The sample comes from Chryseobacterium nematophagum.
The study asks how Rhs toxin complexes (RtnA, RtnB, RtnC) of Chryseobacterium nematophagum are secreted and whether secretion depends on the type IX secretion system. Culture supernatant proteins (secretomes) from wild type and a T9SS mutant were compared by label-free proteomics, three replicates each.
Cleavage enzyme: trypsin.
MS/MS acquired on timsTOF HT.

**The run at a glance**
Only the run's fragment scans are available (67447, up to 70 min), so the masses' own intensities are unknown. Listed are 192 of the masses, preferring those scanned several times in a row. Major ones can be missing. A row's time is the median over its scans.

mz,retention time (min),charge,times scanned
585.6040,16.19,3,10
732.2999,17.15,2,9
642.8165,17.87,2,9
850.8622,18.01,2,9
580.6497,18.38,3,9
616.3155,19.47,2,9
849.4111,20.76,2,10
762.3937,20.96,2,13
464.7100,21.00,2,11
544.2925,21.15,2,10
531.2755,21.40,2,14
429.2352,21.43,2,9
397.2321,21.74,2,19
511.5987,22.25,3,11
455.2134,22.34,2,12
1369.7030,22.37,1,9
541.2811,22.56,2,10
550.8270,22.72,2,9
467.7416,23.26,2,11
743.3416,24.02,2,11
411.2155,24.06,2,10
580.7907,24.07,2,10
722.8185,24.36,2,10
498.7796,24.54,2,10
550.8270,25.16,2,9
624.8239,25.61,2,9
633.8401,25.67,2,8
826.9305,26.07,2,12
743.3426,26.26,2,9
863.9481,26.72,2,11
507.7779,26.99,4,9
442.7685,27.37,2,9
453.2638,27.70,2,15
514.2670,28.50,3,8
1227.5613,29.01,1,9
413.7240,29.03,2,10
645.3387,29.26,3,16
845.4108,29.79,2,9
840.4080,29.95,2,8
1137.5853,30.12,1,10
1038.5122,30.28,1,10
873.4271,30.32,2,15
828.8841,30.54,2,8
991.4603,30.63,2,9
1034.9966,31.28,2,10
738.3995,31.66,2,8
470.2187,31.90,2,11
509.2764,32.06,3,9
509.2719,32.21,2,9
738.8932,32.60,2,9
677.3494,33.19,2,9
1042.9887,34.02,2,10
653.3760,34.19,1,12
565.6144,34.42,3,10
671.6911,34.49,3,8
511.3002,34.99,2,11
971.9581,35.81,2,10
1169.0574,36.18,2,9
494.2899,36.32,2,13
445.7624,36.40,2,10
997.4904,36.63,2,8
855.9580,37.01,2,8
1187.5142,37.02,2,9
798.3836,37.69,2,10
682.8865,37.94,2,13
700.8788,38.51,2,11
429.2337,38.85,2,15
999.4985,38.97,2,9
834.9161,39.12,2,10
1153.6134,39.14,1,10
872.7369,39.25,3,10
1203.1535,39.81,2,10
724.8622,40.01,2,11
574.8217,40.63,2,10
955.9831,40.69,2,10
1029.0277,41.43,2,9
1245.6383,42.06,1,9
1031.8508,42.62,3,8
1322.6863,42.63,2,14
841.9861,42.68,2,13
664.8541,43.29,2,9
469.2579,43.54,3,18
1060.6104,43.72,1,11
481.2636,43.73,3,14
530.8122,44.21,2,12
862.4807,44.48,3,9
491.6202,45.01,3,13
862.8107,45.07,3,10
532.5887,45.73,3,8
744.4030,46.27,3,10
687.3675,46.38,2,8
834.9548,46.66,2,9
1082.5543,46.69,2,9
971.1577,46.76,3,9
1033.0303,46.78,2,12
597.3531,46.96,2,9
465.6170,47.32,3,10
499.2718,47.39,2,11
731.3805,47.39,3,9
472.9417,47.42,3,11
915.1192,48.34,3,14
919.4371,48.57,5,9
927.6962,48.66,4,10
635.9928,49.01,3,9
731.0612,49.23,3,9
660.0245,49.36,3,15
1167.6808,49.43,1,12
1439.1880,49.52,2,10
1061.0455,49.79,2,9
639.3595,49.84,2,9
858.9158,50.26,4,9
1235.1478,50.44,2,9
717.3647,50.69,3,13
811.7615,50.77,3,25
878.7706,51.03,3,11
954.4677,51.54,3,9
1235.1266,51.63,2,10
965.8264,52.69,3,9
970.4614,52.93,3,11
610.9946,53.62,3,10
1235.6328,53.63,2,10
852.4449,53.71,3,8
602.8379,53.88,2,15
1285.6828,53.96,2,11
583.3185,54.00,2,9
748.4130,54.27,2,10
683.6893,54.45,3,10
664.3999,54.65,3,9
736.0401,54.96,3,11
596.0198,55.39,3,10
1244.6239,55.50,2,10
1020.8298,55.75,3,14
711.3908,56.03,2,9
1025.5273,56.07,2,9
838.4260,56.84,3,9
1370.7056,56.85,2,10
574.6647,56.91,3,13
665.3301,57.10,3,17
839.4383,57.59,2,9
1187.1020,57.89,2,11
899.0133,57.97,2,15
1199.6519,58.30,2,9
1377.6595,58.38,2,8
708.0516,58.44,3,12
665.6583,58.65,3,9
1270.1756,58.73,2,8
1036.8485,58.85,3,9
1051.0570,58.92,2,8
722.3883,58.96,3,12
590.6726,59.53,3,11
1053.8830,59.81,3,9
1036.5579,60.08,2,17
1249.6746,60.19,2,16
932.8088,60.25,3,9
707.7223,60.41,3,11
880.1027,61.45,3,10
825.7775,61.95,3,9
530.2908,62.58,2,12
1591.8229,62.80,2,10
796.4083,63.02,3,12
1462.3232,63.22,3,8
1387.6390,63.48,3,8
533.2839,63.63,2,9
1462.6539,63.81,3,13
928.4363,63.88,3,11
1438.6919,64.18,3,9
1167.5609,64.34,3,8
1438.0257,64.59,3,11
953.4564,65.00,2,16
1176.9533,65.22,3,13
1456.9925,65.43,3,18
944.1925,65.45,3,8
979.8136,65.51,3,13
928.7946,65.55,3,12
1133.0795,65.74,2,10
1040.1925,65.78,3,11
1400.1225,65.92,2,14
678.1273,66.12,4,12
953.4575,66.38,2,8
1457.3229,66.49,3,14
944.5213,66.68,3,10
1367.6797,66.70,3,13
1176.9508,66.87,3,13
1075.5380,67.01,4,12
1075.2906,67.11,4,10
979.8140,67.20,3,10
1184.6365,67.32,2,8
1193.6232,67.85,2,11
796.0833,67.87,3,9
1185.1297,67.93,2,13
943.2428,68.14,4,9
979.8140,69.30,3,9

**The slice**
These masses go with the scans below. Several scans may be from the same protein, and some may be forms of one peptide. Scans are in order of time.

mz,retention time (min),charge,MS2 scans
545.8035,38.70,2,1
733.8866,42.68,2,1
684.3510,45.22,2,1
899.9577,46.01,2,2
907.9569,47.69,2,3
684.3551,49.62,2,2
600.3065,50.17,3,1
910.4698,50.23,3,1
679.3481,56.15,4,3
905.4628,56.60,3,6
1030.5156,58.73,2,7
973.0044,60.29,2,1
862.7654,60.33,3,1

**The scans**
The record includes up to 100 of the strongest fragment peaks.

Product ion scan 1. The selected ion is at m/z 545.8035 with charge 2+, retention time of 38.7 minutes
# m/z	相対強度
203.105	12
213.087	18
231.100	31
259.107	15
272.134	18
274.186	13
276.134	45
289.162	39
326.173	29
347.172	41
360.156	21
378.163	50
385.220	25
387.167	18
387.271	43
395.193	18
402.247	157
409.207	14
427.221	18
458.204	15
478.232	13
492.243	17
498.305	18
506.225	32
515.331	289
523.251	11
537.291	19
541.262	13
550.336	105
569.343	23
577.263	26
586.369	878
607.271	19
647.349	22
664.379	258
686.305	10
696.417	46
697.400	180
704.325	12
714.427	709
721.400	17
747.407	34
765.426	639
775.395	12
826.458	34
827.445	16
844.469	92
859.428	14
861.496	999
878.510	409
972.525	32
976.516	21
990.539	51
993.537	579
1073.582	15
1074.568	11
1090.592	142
Putative peptide: PDITNYIVR (very high, 99%)
From: T9SS C-terminal target domain-containing protein (D1632_04700, A0A3M7LCL1)
Labelled peaks:
765.426	y6
993.537	y8
878.510	y7
664.379	y5
1090.592	p
550.336	y4
387.271	y3
326.173	b3
647.349	y5-NH3
976.516	y8-NH3
537.291	p-NH3 2+
427.221	b4
213.087	b2
492.243	internal ITNY
409.207	b4-H2O
541.262	b5
274.186	y2
704.325	b6
523.251	b5-H2O

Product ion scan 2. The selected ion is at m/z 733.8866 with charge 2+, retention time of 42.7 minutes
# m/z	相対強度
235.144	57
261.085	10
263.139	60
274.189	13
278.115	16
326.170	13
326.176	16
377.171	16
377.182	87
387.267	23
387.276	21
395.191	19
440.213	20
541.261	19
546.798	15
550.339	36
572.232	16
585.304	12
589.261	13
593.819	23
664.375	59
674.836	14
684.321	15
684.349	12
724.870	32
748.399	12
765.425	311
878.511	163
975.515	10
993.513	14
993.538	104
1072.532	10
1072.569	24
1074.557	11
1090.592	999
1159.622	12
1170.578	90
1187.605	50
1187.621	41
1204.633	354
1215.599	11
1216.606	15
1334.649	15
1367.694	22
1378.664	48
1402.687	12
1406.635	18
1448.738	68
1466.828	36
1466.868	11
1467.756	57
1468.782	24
Compared with scan 1, the neutral mass is about 376.17 Da heavier. Shared peaks include scan 1's y2, y3, y4, y5, y6, y7 and y8. Moved by the same mass: scan 1's b2 to 589.261 (b5 here).
Putative peptide: VYNPDITNYIVR (very high, 99%)
From: T9SS C-terminal target domain-containing protein (D1632_04700, A0A3M7LCL1)
Labelled peaks:
1090.592	y9
1204.633	y10
765.425	y6
878.511	y7
993.538	y8
377.182	b3
263.139	b2
664.375	y5
235.144	a2
1187.605	y10-NH3
550.339	y4
1072.569	y9-H2O
387.267	y3
593.819	y10-H2O 2+
1367.694	y11
440.213	internal NPDI
541.261	internal PDITN
572.232	b5-NH3
278.115	internal YN
589.261	b5
274.189	y2
326.170	internal PDI
684.349	y11 2+
748.399	y6-NH3

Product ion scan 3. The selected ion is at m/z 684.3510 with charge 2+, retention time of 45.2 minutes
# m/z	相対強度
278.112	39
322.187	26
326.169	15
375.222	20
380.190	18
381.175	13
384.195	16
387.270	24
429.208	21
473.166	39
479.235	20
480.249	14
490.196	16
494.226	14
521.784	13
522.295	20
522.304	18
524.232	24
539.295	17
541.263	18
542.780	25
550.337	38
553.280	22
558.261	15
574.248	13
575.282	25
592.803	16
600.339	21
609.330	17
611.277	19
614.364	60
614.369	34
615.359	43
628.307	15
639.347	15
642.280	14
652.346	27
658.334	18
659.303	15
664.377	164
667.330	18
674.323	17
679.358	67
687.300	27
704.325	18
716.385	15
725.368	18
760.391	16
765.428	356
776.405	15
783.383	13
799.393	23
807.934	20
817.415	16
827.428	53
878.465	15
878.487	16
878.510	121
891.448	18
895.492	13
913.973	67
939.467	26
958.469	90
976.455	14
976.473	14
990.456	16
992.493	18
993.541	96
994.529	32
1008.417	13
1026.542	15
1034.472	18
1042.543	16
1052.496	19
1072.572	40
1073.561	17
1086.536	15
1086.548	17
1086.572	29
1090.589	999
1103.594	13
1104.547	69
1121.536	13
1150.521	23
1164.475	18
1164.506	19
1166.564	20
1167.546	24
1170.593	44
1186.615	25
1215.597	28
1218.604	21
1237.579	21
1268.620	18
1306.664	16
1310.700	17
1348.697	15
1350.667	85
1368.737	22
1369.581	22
Relative to scan 2, this peptide measures about 99.07 Da lighter. The peaks in common include scan 2's y3, y4, y5, y6, y7, y8 and y9. Moved by the same mass: scan 2's b3 to 278.112 (b2 here), b5 to 490.196 (b4 here).
Putative peptide: YNPDITNYIVR (very high, 99%)
From: T9SS C-terminal target domain-containing protein (D1632_04700, A0A3M7LCL1)
Labelled peaks:
1090.589	y9
765.428	y6
664.377	y5
878.510	y7
993.541	y8
1072.572	y9-H2O
473.166	b4-NH3
278.112	b2
550.337	y4
687.300	b6-NH3
1186.615	y10-H2O
387.270	y3
541.263	internal PDITN
704.325	b6
1073.561	y9-NH3
490.196	b4
326.169	internal PDI

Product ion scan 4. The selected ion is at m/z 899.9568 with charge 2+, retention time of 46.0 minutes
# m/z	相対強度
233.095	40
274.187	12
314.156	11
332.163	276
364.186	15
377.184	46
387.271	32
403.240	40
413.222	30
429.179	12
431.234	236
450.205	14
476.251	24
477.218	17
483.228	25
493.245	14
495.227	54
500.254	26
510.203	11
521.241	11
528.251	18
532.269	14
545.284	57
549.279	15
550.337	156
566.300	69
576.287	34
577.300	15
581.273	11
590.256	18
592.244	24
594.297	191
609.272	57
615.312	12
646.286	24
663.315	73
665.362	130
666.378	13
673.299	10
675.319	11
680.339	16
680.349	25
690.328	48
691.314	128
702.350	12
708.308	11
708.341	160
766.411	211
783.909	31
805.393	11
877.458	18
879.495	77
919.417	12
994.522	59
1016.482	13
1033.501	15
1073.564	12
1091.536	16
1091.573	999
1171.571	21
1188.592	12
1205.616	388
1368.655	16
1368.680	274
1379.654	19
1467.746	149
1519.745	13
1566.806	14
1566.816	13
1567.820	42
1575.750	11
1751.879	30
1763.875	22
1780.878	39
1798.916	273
Compared with scan 2, this peptide measures about 332.14 Da heavier. The peaks in common include that scan's y2, y3 and y4.
Putative peptide: TMVVYNPDITN(+0.98)YIVR (very high, 99%)
From: T9SS C-terminal target domain-containing protein (D1632_04700, A0A3M7LCL1)
Labelled peaks:
1091.573	y9
1205.616	y10
332.163	b3
1368.680	y11
1798.916	p
431.234	b4
766.411	y6
594.297	b5
708.341	b6
550.337	y4
1467.746	y12
665.362	y5
691.314	b6-NH3
879.495	y7
566.300	a5
994.522	y8
690.328	b6-H2O
377.184	internal VYN
233.095	b2
403.240	a4
576.287	b5-H2O
387.271	y3
783.909	y13 2+
413.222	b4-H2O
476.251	internal VVYN
1033.501	b9
493.245	internal MVVY
1566.816	y13
1016.482	b9-NH3
274.187	y2
1073.564	y9-H2O
1188.592	y10-NH3
314.156	b3-H2O
805.393	b7

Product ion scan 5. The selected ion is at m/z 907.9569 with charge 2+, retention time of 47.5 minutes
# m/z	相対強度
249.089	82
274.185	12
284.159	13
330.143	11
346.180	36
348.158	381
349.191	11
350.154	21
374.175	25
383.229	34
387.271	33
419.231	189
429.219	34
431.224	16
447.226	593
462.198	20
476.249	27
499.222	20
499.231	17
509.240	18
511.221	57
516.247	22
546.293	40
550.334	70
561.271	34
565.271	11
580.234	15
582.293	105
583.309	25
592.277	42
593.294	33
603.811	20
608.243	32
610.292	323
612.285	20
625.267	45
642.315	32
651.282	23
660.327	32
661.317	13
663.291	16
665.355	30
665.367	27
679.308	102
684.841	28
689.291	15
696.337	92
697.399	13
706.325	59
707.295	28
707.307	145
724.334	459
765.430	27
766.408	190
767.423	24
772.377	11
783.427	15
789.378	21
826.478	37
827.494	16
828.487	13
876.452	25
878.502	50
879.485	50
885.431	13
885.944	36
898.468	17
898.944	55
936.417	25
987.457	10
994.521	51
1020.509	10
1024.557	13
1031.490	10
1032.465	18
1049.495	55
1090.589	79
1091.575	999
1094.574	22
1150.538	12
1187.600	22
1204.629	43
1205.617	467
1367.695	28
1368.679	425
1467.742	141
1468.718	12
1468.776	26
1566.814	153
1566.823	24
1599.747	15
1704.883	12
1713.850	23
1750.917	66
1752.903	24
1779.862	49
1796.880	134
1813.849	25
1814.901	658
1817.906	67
Against scan 4, this peptide measures about 16.00 Da heavier. Recurring here: scan 4's y6, y7, y8, y9, y10, y11, y12 and y13. Moved by the same mass: scan 4's b2 to 249.089, b3 to 348.158, b4 to 447.226, b5 to 610.292, b6 to 724.334.
Putative peptide: TM(+15.99)VVYNPDITN(+0.98)YIVR (very high, 99%)
From: T9SS C-terminal target domain-containing protein (D1632_04700, A0A3M7LCL1)
Labelled peaks:
1091.575	y9
1814.901	p
447.226	b4
1205.617	y10
724.334	b6
1368.679	y11
348.158	b3
610.292	b5
766.408	y6
419.231	a4
1566.814	y13
707.307	b6-NH3
1467.742	y12
582.293	a5
696.337	a6
249.089	b2
550.334	y4
706.325	b6-H2O
1049.495	b9
898.944	p-H2O 2+
994.521	y8
879.485	y7
592.277	b5-H2O
546.293	y9 2+
346.180	internal M(+15.99)VV
429.219	b4-H2O
383.229	b4-CH4SO
387.271	y3
684.841	y11 2+
476.249	internal VVYN
665.367	y5
936.417	b8
1713.850	y14
1187.600	y10-H2O
509.240	internal M(+15.99)VVY
1032.465	b9-NH3
284.159	b3-CH4SO
1150.538	b10
274.185	y2
330.143	b3-H2O
1031.490	b9-H2O

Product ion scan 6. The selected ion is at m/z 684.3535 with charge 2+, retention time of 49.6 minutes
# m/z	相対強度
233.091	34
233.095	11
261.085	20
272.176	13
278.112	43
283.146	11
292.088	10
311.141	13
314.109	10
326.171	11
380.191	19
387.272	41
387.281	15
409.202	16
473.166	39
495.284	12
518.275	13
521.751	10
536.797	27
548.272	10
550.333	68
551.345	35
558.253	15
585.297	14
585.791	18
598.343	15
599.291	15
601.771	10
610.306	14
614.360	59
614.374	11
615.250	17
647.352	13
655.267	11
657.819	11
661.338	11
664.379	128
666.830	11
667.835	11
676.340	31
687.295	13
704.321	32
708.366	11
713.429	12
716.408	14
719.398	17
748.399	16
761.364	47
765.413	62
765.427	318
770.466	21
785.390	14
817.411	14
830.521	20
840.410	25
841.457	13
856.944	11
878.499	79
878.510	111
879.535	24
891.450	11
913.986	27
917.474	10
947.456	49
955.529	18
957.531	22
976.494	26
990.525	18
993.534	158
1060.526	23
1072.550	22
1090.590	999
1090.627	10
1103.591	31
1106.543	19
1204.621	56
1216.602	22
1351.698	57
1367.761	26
Same precursor as scan 3, but 4 min later. Recurring here: that scan's b6, y3, y4, y5, y6, y7, y8 and y9.
Putative peptide: YNPDITNYIVR (very high, 99%)
From: T9SS C-terminal target domain-containing protein (D1632_04700, A0A3M7LCL1)
Labelled peaks:
1090.590	y9
765.427	y6
993.534	y8
664.379	y5
878.510	y7
550.333	y4
1204.621	y10
278.112	b2
387.272	y3
473.166	b4-NH3
704.321	b6
536.797	y9-H2O 2+
976.494	y8-NH3
261.085	b2-NH3
748.399	y6-NH3
687.295	b6-NH3
647.352	y5-NH3
326.171	internal PDI

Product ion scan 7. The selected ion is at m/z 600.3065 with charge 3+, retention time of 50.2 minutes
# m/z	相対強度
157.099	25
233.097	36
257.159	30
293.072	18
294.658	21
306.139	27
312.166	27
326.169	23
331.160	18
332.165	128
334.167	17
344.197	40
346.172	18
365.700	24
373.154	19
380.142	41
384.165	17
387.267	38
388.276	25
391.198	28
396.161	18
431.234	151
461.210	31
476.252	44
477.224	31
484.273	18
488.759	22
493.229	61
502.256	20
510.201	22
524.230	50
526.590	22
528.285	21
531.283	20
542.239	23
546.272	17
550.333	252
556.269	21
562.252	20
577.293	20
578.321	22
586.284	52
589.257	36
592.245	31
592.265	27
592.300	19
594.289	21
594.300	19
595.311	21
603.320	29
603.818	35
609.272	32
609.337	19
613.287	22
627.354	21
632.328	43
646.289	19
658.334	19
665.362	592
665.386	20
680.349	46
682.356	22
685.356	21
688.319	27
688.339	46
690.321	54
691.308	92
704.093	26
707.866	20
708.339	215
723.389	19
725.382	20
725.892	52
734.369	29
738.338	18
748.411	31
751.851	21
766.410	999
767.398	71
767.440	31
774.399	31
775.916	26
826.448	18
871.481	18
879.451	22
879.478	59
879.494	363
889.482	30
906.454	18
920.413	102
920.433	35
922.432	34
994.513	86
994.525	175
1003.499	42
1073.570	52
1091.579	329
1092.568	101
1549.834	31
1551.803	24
Same neutral mass as scan 4, in a different charge state, but 4 min later. Recurring here: that scan's b6, y3, y4, y5, y6, y7, y8 and y9.
Putative peptide: TMVVYNPDITN(+0.98)YIVR (very high, 99%)
From: T9SS C-terminal target domain-containing protein (D1632_04700, A0A3M7LCL1)
Labelled peaks:
766.410	y6
665.362	y5
879.494	y7
1091.579	y9
550.333	y4
708.339	b6
994.525	y8
431.234	b4
332.165	b3
920.413	b8
691.308	b6-NH3
493.229	internal ITN(+0.98)Y
690.321	b6-H2O
1073.570	y9-H2O
680.349	a6
476.252	internal VVYN
387.267	y3
233.097	b2
603.818	y10 2+ isotope
748.411	y6-H2O
257.159	y2-NH3
603.320	y10 2+
734.369	y12 2+
326.169	internal PDI
488.759	y8-H2O 2+
725.382	y12-H2O 2+
594.300	b5

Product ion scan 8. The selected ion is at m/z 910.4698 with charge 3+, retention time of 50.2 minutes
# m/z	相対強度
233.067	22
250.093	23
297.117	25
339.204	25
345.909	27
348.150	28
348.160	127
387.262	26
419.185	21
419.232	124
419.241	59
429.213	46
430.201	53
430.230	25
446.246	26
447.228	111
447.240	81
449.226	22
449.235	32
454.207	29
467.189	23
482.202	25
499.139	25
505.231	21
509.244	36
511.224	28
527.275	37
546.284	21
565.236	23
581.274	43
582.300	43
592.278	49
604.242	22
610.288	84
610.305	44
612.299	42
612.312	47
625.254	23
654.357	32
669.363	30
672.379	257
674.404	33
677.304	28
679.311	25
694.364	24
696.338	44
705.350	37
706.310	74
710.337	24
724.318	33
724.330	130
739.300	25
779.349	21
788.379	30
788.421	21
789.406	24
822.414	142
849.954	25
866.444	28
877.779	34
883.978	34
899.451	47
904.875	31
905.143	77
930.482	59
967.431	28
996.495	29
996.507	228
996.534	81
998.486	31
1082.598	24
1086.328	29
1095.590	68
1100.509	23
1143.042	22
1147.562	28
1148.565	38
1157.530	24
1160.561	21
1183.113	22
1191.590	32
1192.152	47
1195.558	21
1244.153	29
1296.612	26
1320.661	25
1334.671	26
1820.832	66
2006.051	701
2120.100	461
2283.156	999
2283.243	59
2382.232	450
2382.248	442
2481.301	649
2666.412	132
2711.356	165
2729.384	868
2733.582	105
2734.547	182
Against scan 5, the neutral mass is about 914.49 Da heavier. Shared peaks include scan 5's b3, b4, b5 and b6. Shifted by that mass: scan 5's y9 to 2006.051 (y16 here), y10 to 2120.100 (y17 here), y11 to 2283.156 (y18 here), y12 to 2382.232 (y19 here), y13 to 2481.301 (y20 here).
Putative peptide: TM(+15.99)VVYNPDITNYIVRFDPNWKK (high, 90%)
From: T9SS C-terminal target domain-containing protein (D1632_04700, A0A3M7LCL1)
Labelled peaks:
2283.156	y18
2729.384	p
2006.051	y16
2481.301	y20
2120.100	y17
2382.232	y19
672.379	y5
724.330	b6
348.160	b3
419.232	a4
447.228	b4
610.288	b5
592.278	b5-H2O
429.213	b4-H2O
696.338	a6
582.300	a5
509.244	internal M(+15.99)VVY
1183.113	y19-NH3 2+

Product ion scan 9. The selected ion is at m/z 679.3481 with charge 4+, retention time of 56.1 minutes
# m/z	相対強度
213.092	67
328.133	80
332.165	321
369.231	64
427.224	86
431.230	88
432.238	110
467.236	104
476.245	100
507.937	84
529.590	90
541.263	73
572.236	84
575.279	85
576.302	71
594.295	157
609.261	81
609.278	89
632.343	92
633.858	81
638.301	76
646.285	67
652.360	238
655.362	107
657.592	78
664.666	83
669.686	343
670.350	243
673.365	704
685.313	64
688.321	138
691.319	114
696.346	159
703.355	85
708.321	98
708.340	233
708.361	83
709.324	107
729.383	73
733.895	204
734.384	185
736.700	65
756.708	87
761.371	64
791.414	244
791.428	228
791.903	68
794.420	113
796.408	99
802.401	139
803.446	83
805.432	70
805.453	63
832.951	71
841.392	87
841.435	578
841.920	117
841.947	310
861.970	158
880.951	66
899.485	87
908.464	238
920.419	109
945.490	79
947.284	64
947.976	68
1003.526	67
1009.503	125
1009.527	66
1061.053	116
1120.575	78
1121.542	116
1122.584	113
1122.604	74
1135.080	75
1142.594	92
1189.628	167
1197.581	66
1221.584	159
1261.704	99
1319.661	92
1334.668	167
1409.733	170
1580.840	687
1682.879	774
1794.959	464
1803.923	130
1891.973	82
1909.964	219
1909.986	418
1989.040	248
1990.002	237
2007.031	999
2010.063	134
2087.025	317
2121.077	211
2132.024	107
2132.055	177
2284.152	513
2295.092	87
Relative to scan 4, this peptide measures about 915.46 Da heavier. Shared peaks include scan 4's b3, b4, b5 and b6. Moved by the same mass: that scan's y5 to 1580.840 (y12 here), y7 to 1794.959 (y14 here), y8 to 1909.986 (y15 here), y9 to 2007.031 (y16 here), y10 to 2121.077 (y17 here).
Putative peptide: TMVVYNPDITNYIVRFDPN(+0.98)WKK (high, 90%)
From: T9SS C-terminal target domain-containing protein (D1632_04700, A0A3M7LCL1)
Labelled peaks:
2007.031	y16
673.365	y5
1580.840	y12
841.435	y13 2+
2284.152	y18
1794.959	y14
1909.986	y15
669.686	y16 3+
332.165	b3
1989.040	y16-H2O
652.360	y10 2+
1990.002	y16-NH3
708.340	b6
1909.964	b16-NH3
2121.077	y17
733.895	y11 2+
594.295	b5
1061.053	y17 2+
691.319	b6-NH3
920.419	b8
1142.594	y18 2+
431.230	b4
1891.973	y15-H2O
541.263	internal PDITN

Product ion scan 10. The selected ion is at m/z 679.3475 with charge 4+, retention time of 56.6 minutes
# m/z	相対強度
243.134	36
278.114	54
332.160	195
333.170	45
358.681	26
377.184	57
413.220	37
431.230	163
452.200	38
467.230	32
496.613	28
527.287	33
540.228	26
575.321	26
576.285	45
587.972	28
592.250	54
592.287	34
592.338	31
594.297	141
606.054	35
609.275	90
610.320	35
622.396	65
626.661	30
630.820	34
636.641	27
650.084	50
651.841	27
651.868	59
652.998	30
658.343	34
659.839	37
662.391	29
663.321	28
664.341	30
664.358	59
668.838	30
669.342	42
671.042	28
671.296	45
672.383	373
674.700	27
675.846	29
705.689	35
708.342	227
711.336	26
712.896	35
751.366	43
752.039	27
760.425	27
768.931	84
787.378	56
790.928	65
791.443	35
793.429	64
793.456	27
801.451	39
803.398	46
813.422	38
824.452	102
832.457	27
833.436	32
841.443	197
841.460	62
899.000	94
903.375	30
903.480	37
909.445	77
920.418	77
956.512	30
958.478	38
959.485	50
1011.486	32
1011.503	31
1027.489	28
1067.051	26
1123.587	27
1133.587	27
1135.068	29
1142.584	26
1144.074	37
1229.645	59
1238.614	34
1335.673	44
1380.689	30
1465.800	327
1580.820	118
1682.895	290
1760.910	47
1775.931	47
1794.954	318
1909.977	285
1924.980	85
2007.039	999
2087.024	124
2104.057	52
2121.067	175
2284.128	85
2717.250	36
Same precursor as scan 9 and at about the same time. A modification may sit on another residue here, which would move the fragments between the two sites. The peaks in common include scan 9's y12, y13 2+, y14, y15, y16, y17, y18 and y18 2+.
Putative peptide: TMVVYNPDITN(+0.98)YIVRFDPNWKK (very high, 99%)
From: T9SS C-terminal target domain-containing protein (D1632_04700, A0A3M7LCL1)
Labelled peaks:
2007.039	y16
672.383	y5
1465.800	y11
1794.954	y14
1909.977	y15
708.342	b6
841.443	y13 2+
332.160	b3
2121.067	y17
431.230	b4
594.297	b5
1580.820	y12
2284.128	y18
920.418	b8
790.928	y12 2+
651.868	y10 2+
377.184	internal VYN
787.378	b7-H2O
278.114	internal YN
2104.057	y17-NH3
576.285	b5-H2O
413.220	b4-H2O
903.375	b8-NH3
1133.587	y18-H2O 2+
575.321	y4
1142.584	y18 2+

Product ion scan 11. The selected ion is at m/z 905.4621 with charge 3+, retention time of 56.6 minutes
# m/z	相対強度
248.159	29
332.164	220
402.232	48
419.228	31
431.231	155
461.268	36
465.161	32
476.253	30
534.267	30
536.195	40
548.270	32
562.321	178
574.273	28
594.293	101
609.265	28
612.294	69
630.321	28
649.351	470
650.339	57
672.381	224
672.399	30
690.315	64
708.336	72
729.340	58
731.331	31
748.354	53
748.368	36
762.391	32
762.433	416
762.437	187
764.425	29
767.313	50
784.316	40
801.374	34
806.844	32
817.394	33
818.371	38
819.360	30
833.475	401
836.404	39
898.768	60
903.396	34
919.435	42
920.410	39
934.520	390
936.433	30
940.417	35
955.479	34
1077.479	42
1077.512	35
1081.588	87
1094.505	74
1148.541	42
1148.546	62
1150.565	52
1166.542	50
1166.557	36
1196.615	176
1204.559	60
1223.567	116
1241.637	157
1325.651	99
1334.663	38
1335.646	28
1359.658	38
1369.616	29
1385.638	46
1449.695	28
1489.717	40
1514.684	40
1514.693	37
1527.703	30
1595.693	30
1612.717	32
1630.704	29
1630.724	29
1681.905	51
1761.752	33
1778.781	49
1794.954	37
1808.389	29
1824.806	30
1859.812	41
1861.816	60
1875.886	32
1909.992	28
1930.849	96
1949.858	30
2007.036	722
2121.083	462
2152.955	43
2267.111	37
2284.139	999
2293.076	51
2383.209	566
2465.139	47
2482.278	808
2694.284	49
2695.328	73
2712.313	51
Same neutral mass as scan 9, at another charge and at about the same time. A modification may sit on another residue here, which would move the fragments between the two sites. Recurring here: scan 9's b5, b6, b8, y14, y15, y16, y17 and y18.
Putative peptide: TMVVYNPDITN(+0.98)YIVRFDPNWKK (moderate, 65%)
From: T9SS C-terminal target domain-containing protein (D1632_04700, A0A3M7LCL1), if the peptide is right
Labelled peaks:
2284.139	y18
2482.278	y20
2007.036	y16
2383.209	y19
2121.083	y17
672.381	y5
332.164	b3
1241.637	y20 2+
431.231	b4
594.293	b5
708.336	b6
920.410	b8
1794.954	y14
2267.111	y18-NH3
903.396	b8-NH3
955.479	y15 2+
476.253	internal VVYN
1909.992	y15

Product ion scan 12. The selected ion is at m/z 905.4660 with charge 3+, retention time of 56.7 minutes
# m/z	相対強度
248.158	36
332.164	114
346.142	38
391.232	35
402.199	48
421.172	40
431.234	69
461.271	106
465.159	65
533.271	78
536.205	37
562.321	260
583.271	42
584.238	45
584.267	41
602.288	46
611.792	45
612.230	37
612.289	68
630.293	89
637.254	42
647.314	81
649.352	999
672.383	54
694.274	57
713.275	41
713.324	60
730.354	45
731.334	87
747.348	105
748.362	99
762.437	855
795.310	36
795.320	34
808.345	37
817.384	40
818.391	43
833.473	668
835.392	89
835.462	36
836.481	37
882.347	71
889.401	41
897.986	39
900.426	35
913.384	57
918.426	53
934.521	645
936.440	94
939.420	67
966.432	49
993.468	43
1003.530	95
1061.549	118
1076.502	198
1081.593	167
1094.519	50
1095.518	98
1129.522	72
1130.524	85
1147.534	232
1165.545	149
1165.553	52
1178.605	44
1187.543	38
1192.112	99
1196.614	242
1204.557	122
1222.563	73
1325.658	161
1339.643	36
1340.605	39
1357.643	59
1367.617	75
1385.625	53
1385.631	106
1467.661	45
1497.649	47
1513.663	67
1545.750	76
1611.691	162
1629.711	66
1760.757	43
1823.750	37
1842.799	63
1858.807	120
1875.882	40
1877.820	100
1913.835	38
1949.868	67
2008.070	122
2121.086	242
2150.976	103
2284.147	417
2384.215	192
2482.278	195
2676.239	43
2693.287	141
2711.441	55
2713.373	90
The same neutral mass as scan 9, at another charge. A modification may sit on another residue here, which would move the fragments between the two sites. The peaks in common include that scan's b3, b4, y17 and y18.
Putative peptide: TMVVYN(+0.98)PDITNYIVRFDPNWKK (low, 60%); TMVVYNPDITN(+0.98)YIVRFDPNWKK (very low, 10%)
From: T9SS C-terminal target domain-containing protein (D1632_04700, A0A3M7LCL1), if the peptide is right
Labelled peaks, taking the likeliest candidate:
2284.147	y18
2121.086	y17
2482.278	y20
332.164	b3
1192.112	y19 2+
1003.530	y16 2+
431.234	b4
672.383	y5

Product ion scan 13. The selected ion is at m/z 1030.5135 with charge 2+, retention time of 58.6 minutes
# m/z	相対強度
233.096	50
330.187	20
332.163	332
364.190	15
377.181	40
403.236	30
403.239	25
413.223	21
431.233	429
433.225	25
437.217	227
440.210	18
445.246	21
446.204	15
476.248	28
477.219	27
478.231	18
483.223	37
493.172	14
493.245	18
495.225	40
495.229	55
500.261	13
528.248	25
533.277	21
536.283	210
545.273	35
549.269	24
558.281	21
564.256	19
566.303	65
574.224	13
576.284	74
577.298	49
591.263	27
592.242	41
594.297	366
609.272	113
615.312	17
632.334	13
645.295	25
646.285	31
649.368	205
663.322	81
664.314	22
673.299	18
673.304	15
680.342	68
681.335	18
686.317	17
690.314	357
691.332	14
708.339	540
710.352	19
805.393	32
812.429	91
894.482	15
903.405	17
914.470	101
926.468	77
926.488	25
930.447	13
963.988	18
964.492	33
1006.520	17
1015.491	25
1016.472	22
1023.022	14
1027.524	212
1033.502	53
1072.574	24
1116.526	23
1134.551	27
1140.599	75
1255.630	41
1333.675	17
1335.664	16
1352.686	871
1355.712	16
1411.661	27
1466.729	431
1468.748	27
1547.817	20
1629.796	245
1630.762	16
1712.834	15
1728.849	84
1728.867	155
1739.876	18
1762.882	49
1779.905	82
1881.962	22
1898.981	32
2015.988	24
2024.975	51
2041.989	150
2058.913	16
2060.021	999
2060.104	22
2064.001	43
Against scan 4, this peptide measures about 261.11 Da heavier. Shared peaks include that scan's b2, b3, b4, b5, b6, b7 and b9. Shifted by that mass: scan 4's y5 to 926.468 (y7 here), y6 to 1027.524 (y8 here), y7 to 1140.599 (y9 here), y8 to 1255.630 (y10 here), y9 to 1352.686 (y11 here).
Putative peptide: TMVVYNPDITNYIVRFD (very high, 99%)
From: T9SS C-terminal target domain-containing protein (D1632_04700, A0A3M7LCL1)
Labelled peaks:
2060.021	p
1352.686	y11
708.339	b6
1466.729	y12
431.233	b4
594.297	b5
332.163	b3
1629.796	y13
437.217	y3
1027.524	y8
536.283	y4
649.368	y5
1728.867	y14
914.470	y15 2+
812.429	y6
1779.905	b15
926.468	y7
1140.599	y9
576.284	b5-H2O
680.342	a6
566.303	a5
1033.502	b9
233.096	b2
1762.882	b15-NH3
1255.630	y10
377.181	internal VYN
964.492	b16 2+ isotope
805.393	b7
476.248	internal VVYN
1134.551	b10
1411.661	b12
403.239	a4
1015.491	b9-H2O
1016.472	b9-NH3
413.223	b4-H2O
330.187	internal MVV
493.245	internal MVVY
963.988	b16 2+
1335.664	y11-NH3
632.334	y5-NH3

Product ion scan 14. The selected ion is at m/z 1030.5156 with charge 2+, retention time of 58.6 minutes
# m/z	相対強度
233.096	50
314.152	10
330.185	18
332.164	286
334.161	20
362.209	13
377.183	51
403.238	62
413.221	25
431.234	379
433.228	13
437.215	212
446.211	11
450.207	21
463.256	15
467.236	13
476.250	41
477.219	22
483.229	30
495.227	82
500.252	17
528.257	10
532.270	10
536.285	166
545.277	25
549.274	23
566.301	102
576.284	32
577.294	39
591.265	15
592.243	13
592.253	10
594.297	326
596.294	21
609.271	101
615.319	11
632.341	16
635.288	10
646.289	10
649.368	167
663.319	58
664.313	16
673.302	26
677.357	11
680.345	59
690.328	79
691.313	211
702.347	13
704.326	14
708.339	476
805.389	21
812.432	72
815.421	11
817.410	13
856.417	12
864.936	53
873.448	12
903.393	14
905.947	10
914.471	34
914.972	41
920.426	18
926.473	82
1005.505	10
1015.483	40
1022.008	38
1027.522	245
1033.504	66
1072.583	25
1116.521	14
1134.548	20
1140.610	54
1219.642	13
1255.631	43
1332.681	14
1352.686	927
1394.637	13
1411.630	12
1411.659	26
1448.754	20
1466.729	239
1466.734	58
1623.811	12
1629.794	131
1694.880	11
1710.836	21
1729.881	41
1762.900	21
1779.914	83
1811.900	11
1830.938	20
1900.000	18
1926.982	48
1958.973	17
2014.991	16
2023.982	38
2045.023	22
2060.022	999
Same precursor as scan 13 and at about the same time. Recurring here: scan 13's y7, y8, y9, y10, y11, y12, y13 and y15 2+.
Putative peptide: TMVVYNPDITNYIVRFD (very high, 99%)
From: T9SS C-terminal target domain-containing protein (D1632_04700, A0A3M7LCL1)
Labelled peaks:
2060.022	p
1352.686	y11
708.339	b6
431.234	b4
594.297	b5
332.164	b3
1027.522	y8
1466.729	y12
437.215	y3
691.313	b6-NH3
649.368	y5
536.285	y4
1629.794	y13
566.301	a5
1779.914	b15
926.473	y7
690.328	b6-H2O
812.432	y6
1033.504	b9
403.238	a4
680.345	a6
1140.610	y9
864.936	y14 2+
377.183	internal VYN
233.096	b2
1926.982	b16
1255.631	y10
476.250	internal VVYN
914.972	y15 2+ isotope
1022.008	p-NH3 2+
914.471	y15 2+
576.284	b5-H2O
1411.659	b12
413.221	b4-H2O
805.389	b7
1762.900	b15-NH3
1134.548	b10
330.185	internal MVV
920.426	b8
1958.973	y16
632.341	y5-NH3
903.393	b8-NH3
704.326	internal PDITNY
1394.637	b12-NH3
362.209	internal VVY
856.417	y14-NH3 2+
1623.811	b14
1005.505	a9
314.152	b3-H2O

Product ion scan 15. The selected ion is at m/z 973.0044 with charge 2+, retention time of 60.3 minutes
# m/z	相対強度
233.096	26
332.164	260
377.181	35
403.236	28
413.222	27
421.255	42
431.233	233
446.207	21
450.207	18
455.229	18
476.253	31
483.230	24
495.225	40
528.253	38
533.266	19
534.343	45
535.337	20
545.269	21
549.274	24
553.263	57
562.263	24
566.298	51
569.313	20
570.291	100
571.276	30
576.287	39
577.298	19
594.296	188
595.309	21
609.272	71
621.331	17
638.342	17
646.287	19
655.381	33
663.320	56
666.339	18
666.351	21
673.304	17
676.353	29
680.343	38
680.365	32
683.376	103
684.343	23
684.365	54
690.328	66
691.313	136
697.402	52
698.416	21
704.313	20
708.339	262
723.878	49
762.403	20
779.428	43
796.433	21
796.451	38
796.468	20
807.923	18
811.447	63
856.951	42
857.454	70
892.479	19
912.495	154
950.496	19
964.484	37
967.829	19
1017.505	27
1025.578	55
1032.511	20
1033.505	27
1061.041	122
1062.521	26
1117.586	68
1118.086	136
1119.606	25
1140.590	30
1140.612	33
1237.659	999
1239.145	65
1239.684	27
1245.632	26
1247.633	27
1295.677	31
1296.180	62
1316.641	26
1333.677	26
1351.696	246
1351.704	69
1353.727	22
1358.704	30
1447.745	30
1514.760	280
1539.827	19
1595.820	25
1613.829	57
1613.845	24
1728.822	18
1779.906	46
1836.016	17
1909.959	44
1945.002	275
Relative to scan 13, the neutral mass is about 115.02 Da lighter. Recurring here: scan 13's b2, b3, b4, b5, b6, b9 and b15. Moved by the same mass: scan 13's y4 to 421.255 (y3 here), y5 to 534.343 (y4 here), y6 to 697.402 (y5 here), y7 to 811.447 (y6 here), y8 to 912.495 (y7 here).
Putative peptide: TMVVYNPDITNYIVRF (very high, 99%)
From: T9SS C-terminal target domain-containing protein (D1632_04700, A0A3M7LCL1)
Labelled peaks:
1237.659	y10
1514.760	y12
1945.002	p
708.339	b6
332.164	b3
431.233	b4
594.296	b5
912.495	y7
691.313	b6-NH3
857.454	y14 2+ isotope
1351.704	y11
690.328	b6-H2O
811.447	y6
1613.829	y13
1025.578	y8
697.402	y5
566.298	a5
1779.906	b15
534.343	y4
856.951	y14 2+
421.255	y3
576.287	b5-H2O
680.343	a6
964.484	p-NH3 2+
377.181	internal VYN
1140.612	y9
476.253	internal VVYN
676.353	y11 2+
403.236	a4
413.222	b4-H2O
1033.505	b9
233.096	b2
1333.677	y11-H2O
1595.820	y13-H2O

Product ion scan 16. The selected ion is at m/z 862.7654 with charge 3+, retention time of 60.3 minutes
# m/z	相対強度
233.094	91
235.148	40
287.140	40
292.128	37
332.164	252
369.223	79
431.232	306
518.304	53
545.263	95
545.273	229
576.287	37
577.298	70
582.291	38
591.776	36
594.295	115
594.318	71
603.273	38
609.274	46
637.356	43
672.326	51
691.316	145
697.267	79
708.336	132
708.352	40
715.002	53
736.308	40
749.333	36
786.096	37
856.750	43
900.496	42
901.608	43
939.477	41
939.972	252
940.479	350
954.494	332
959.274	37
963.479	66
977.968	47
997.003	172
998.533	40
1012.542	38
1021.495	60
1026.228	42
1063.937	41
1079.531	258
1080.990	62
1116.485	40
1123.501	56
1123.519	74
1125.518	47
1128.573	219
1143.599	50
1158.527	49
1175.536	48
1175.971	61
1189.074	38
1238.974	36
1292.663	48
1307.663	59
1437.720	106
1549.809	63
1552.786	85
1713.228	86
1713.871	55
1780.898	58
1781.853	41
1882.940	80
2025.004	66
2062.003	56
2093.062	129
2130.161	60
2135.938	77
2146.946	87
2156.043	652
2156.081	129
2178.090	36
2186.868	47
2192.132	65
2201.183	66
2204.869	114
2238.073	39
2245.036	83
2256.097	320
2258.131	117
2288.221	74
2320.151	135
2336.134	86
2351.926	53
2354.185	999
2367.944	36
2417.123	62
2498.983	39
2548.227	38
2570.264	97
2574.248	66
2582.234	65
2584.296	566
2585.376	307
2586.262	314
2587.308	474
Putative peptide: no peptide assigned

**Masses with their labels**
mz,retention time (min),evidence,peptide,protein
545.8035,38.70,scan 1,PDITNYIVR,T9SS C-terminal target domain-containing protein (A0A3M7LCL1)
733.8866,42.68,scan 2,VYNPDITNYIVR,T9SS C-terminal target domain-containing protein (A0A3M7LCL1)
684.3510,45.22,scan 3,YNPDITNYIVR,T9SS C-terminal target domain-containing protein (A0A3M7LCL1)
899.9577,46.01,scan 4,TMVVYNPDITN(+0.98)YIVR,T9SS C-terminal target domain-containing protein (A0A3M7LCL1)
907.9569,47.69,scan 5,TM(+15.99)VVYNPDITN(+0.98)YIVR,T9SS C-terminal target domain-containing protein (A0A3M7LCL1)
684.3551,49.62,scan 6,YNPDITNYIVR,T9SS C-terminal target domain-containing protein (A0A3M7LCL1)
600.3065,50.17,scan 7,TMVVYNPDITN(+0.98)YIVR,T9SS C-terminal target domain-containing protein (A0A3M7LCL1)
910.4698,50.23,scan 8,TM(+15.99)VVYNPDITNYIVRFDPNWKK,T9SS C-terminal target domain-containing protein (A0A3M7LCL1)
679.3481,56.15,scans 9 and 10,TMVVYNPDITN(+0.98)YIVRFDPNWKK,T9SS C-terminal target domain-containing protein (A0A3M7LCL1)
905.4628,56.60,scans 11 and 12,TMVVYNPDITN(+0.98)YIVRFDPNWKK (uncertain),"T9SS C-terminal target domain-containing protein (A0A3M7LCL1), if the peptide is right"
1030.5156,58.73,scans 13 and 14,TMVVYNPDITNYIVRFD,T9SS C-terminal target domain-containing protein (A0A3M7LCL1)
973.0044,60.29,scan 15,TMVVYNPDITNYIVRF,T9SS C-terminal target domain-containing protein (A0A3M7LCL1)
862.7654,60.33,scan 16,no label,-

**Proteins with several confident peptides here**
- Scans 1, 2, 3, 4, 5, 6, 7, 8, 9, 10, 13, 14 and 15: 7 peptides of T9SS C-terminal target domain-containing protein (D1632_04700, A0A3M7LCL1). These scans cover residues 577-598 of its 653 residues. Scans 11 and 12 may belong here too.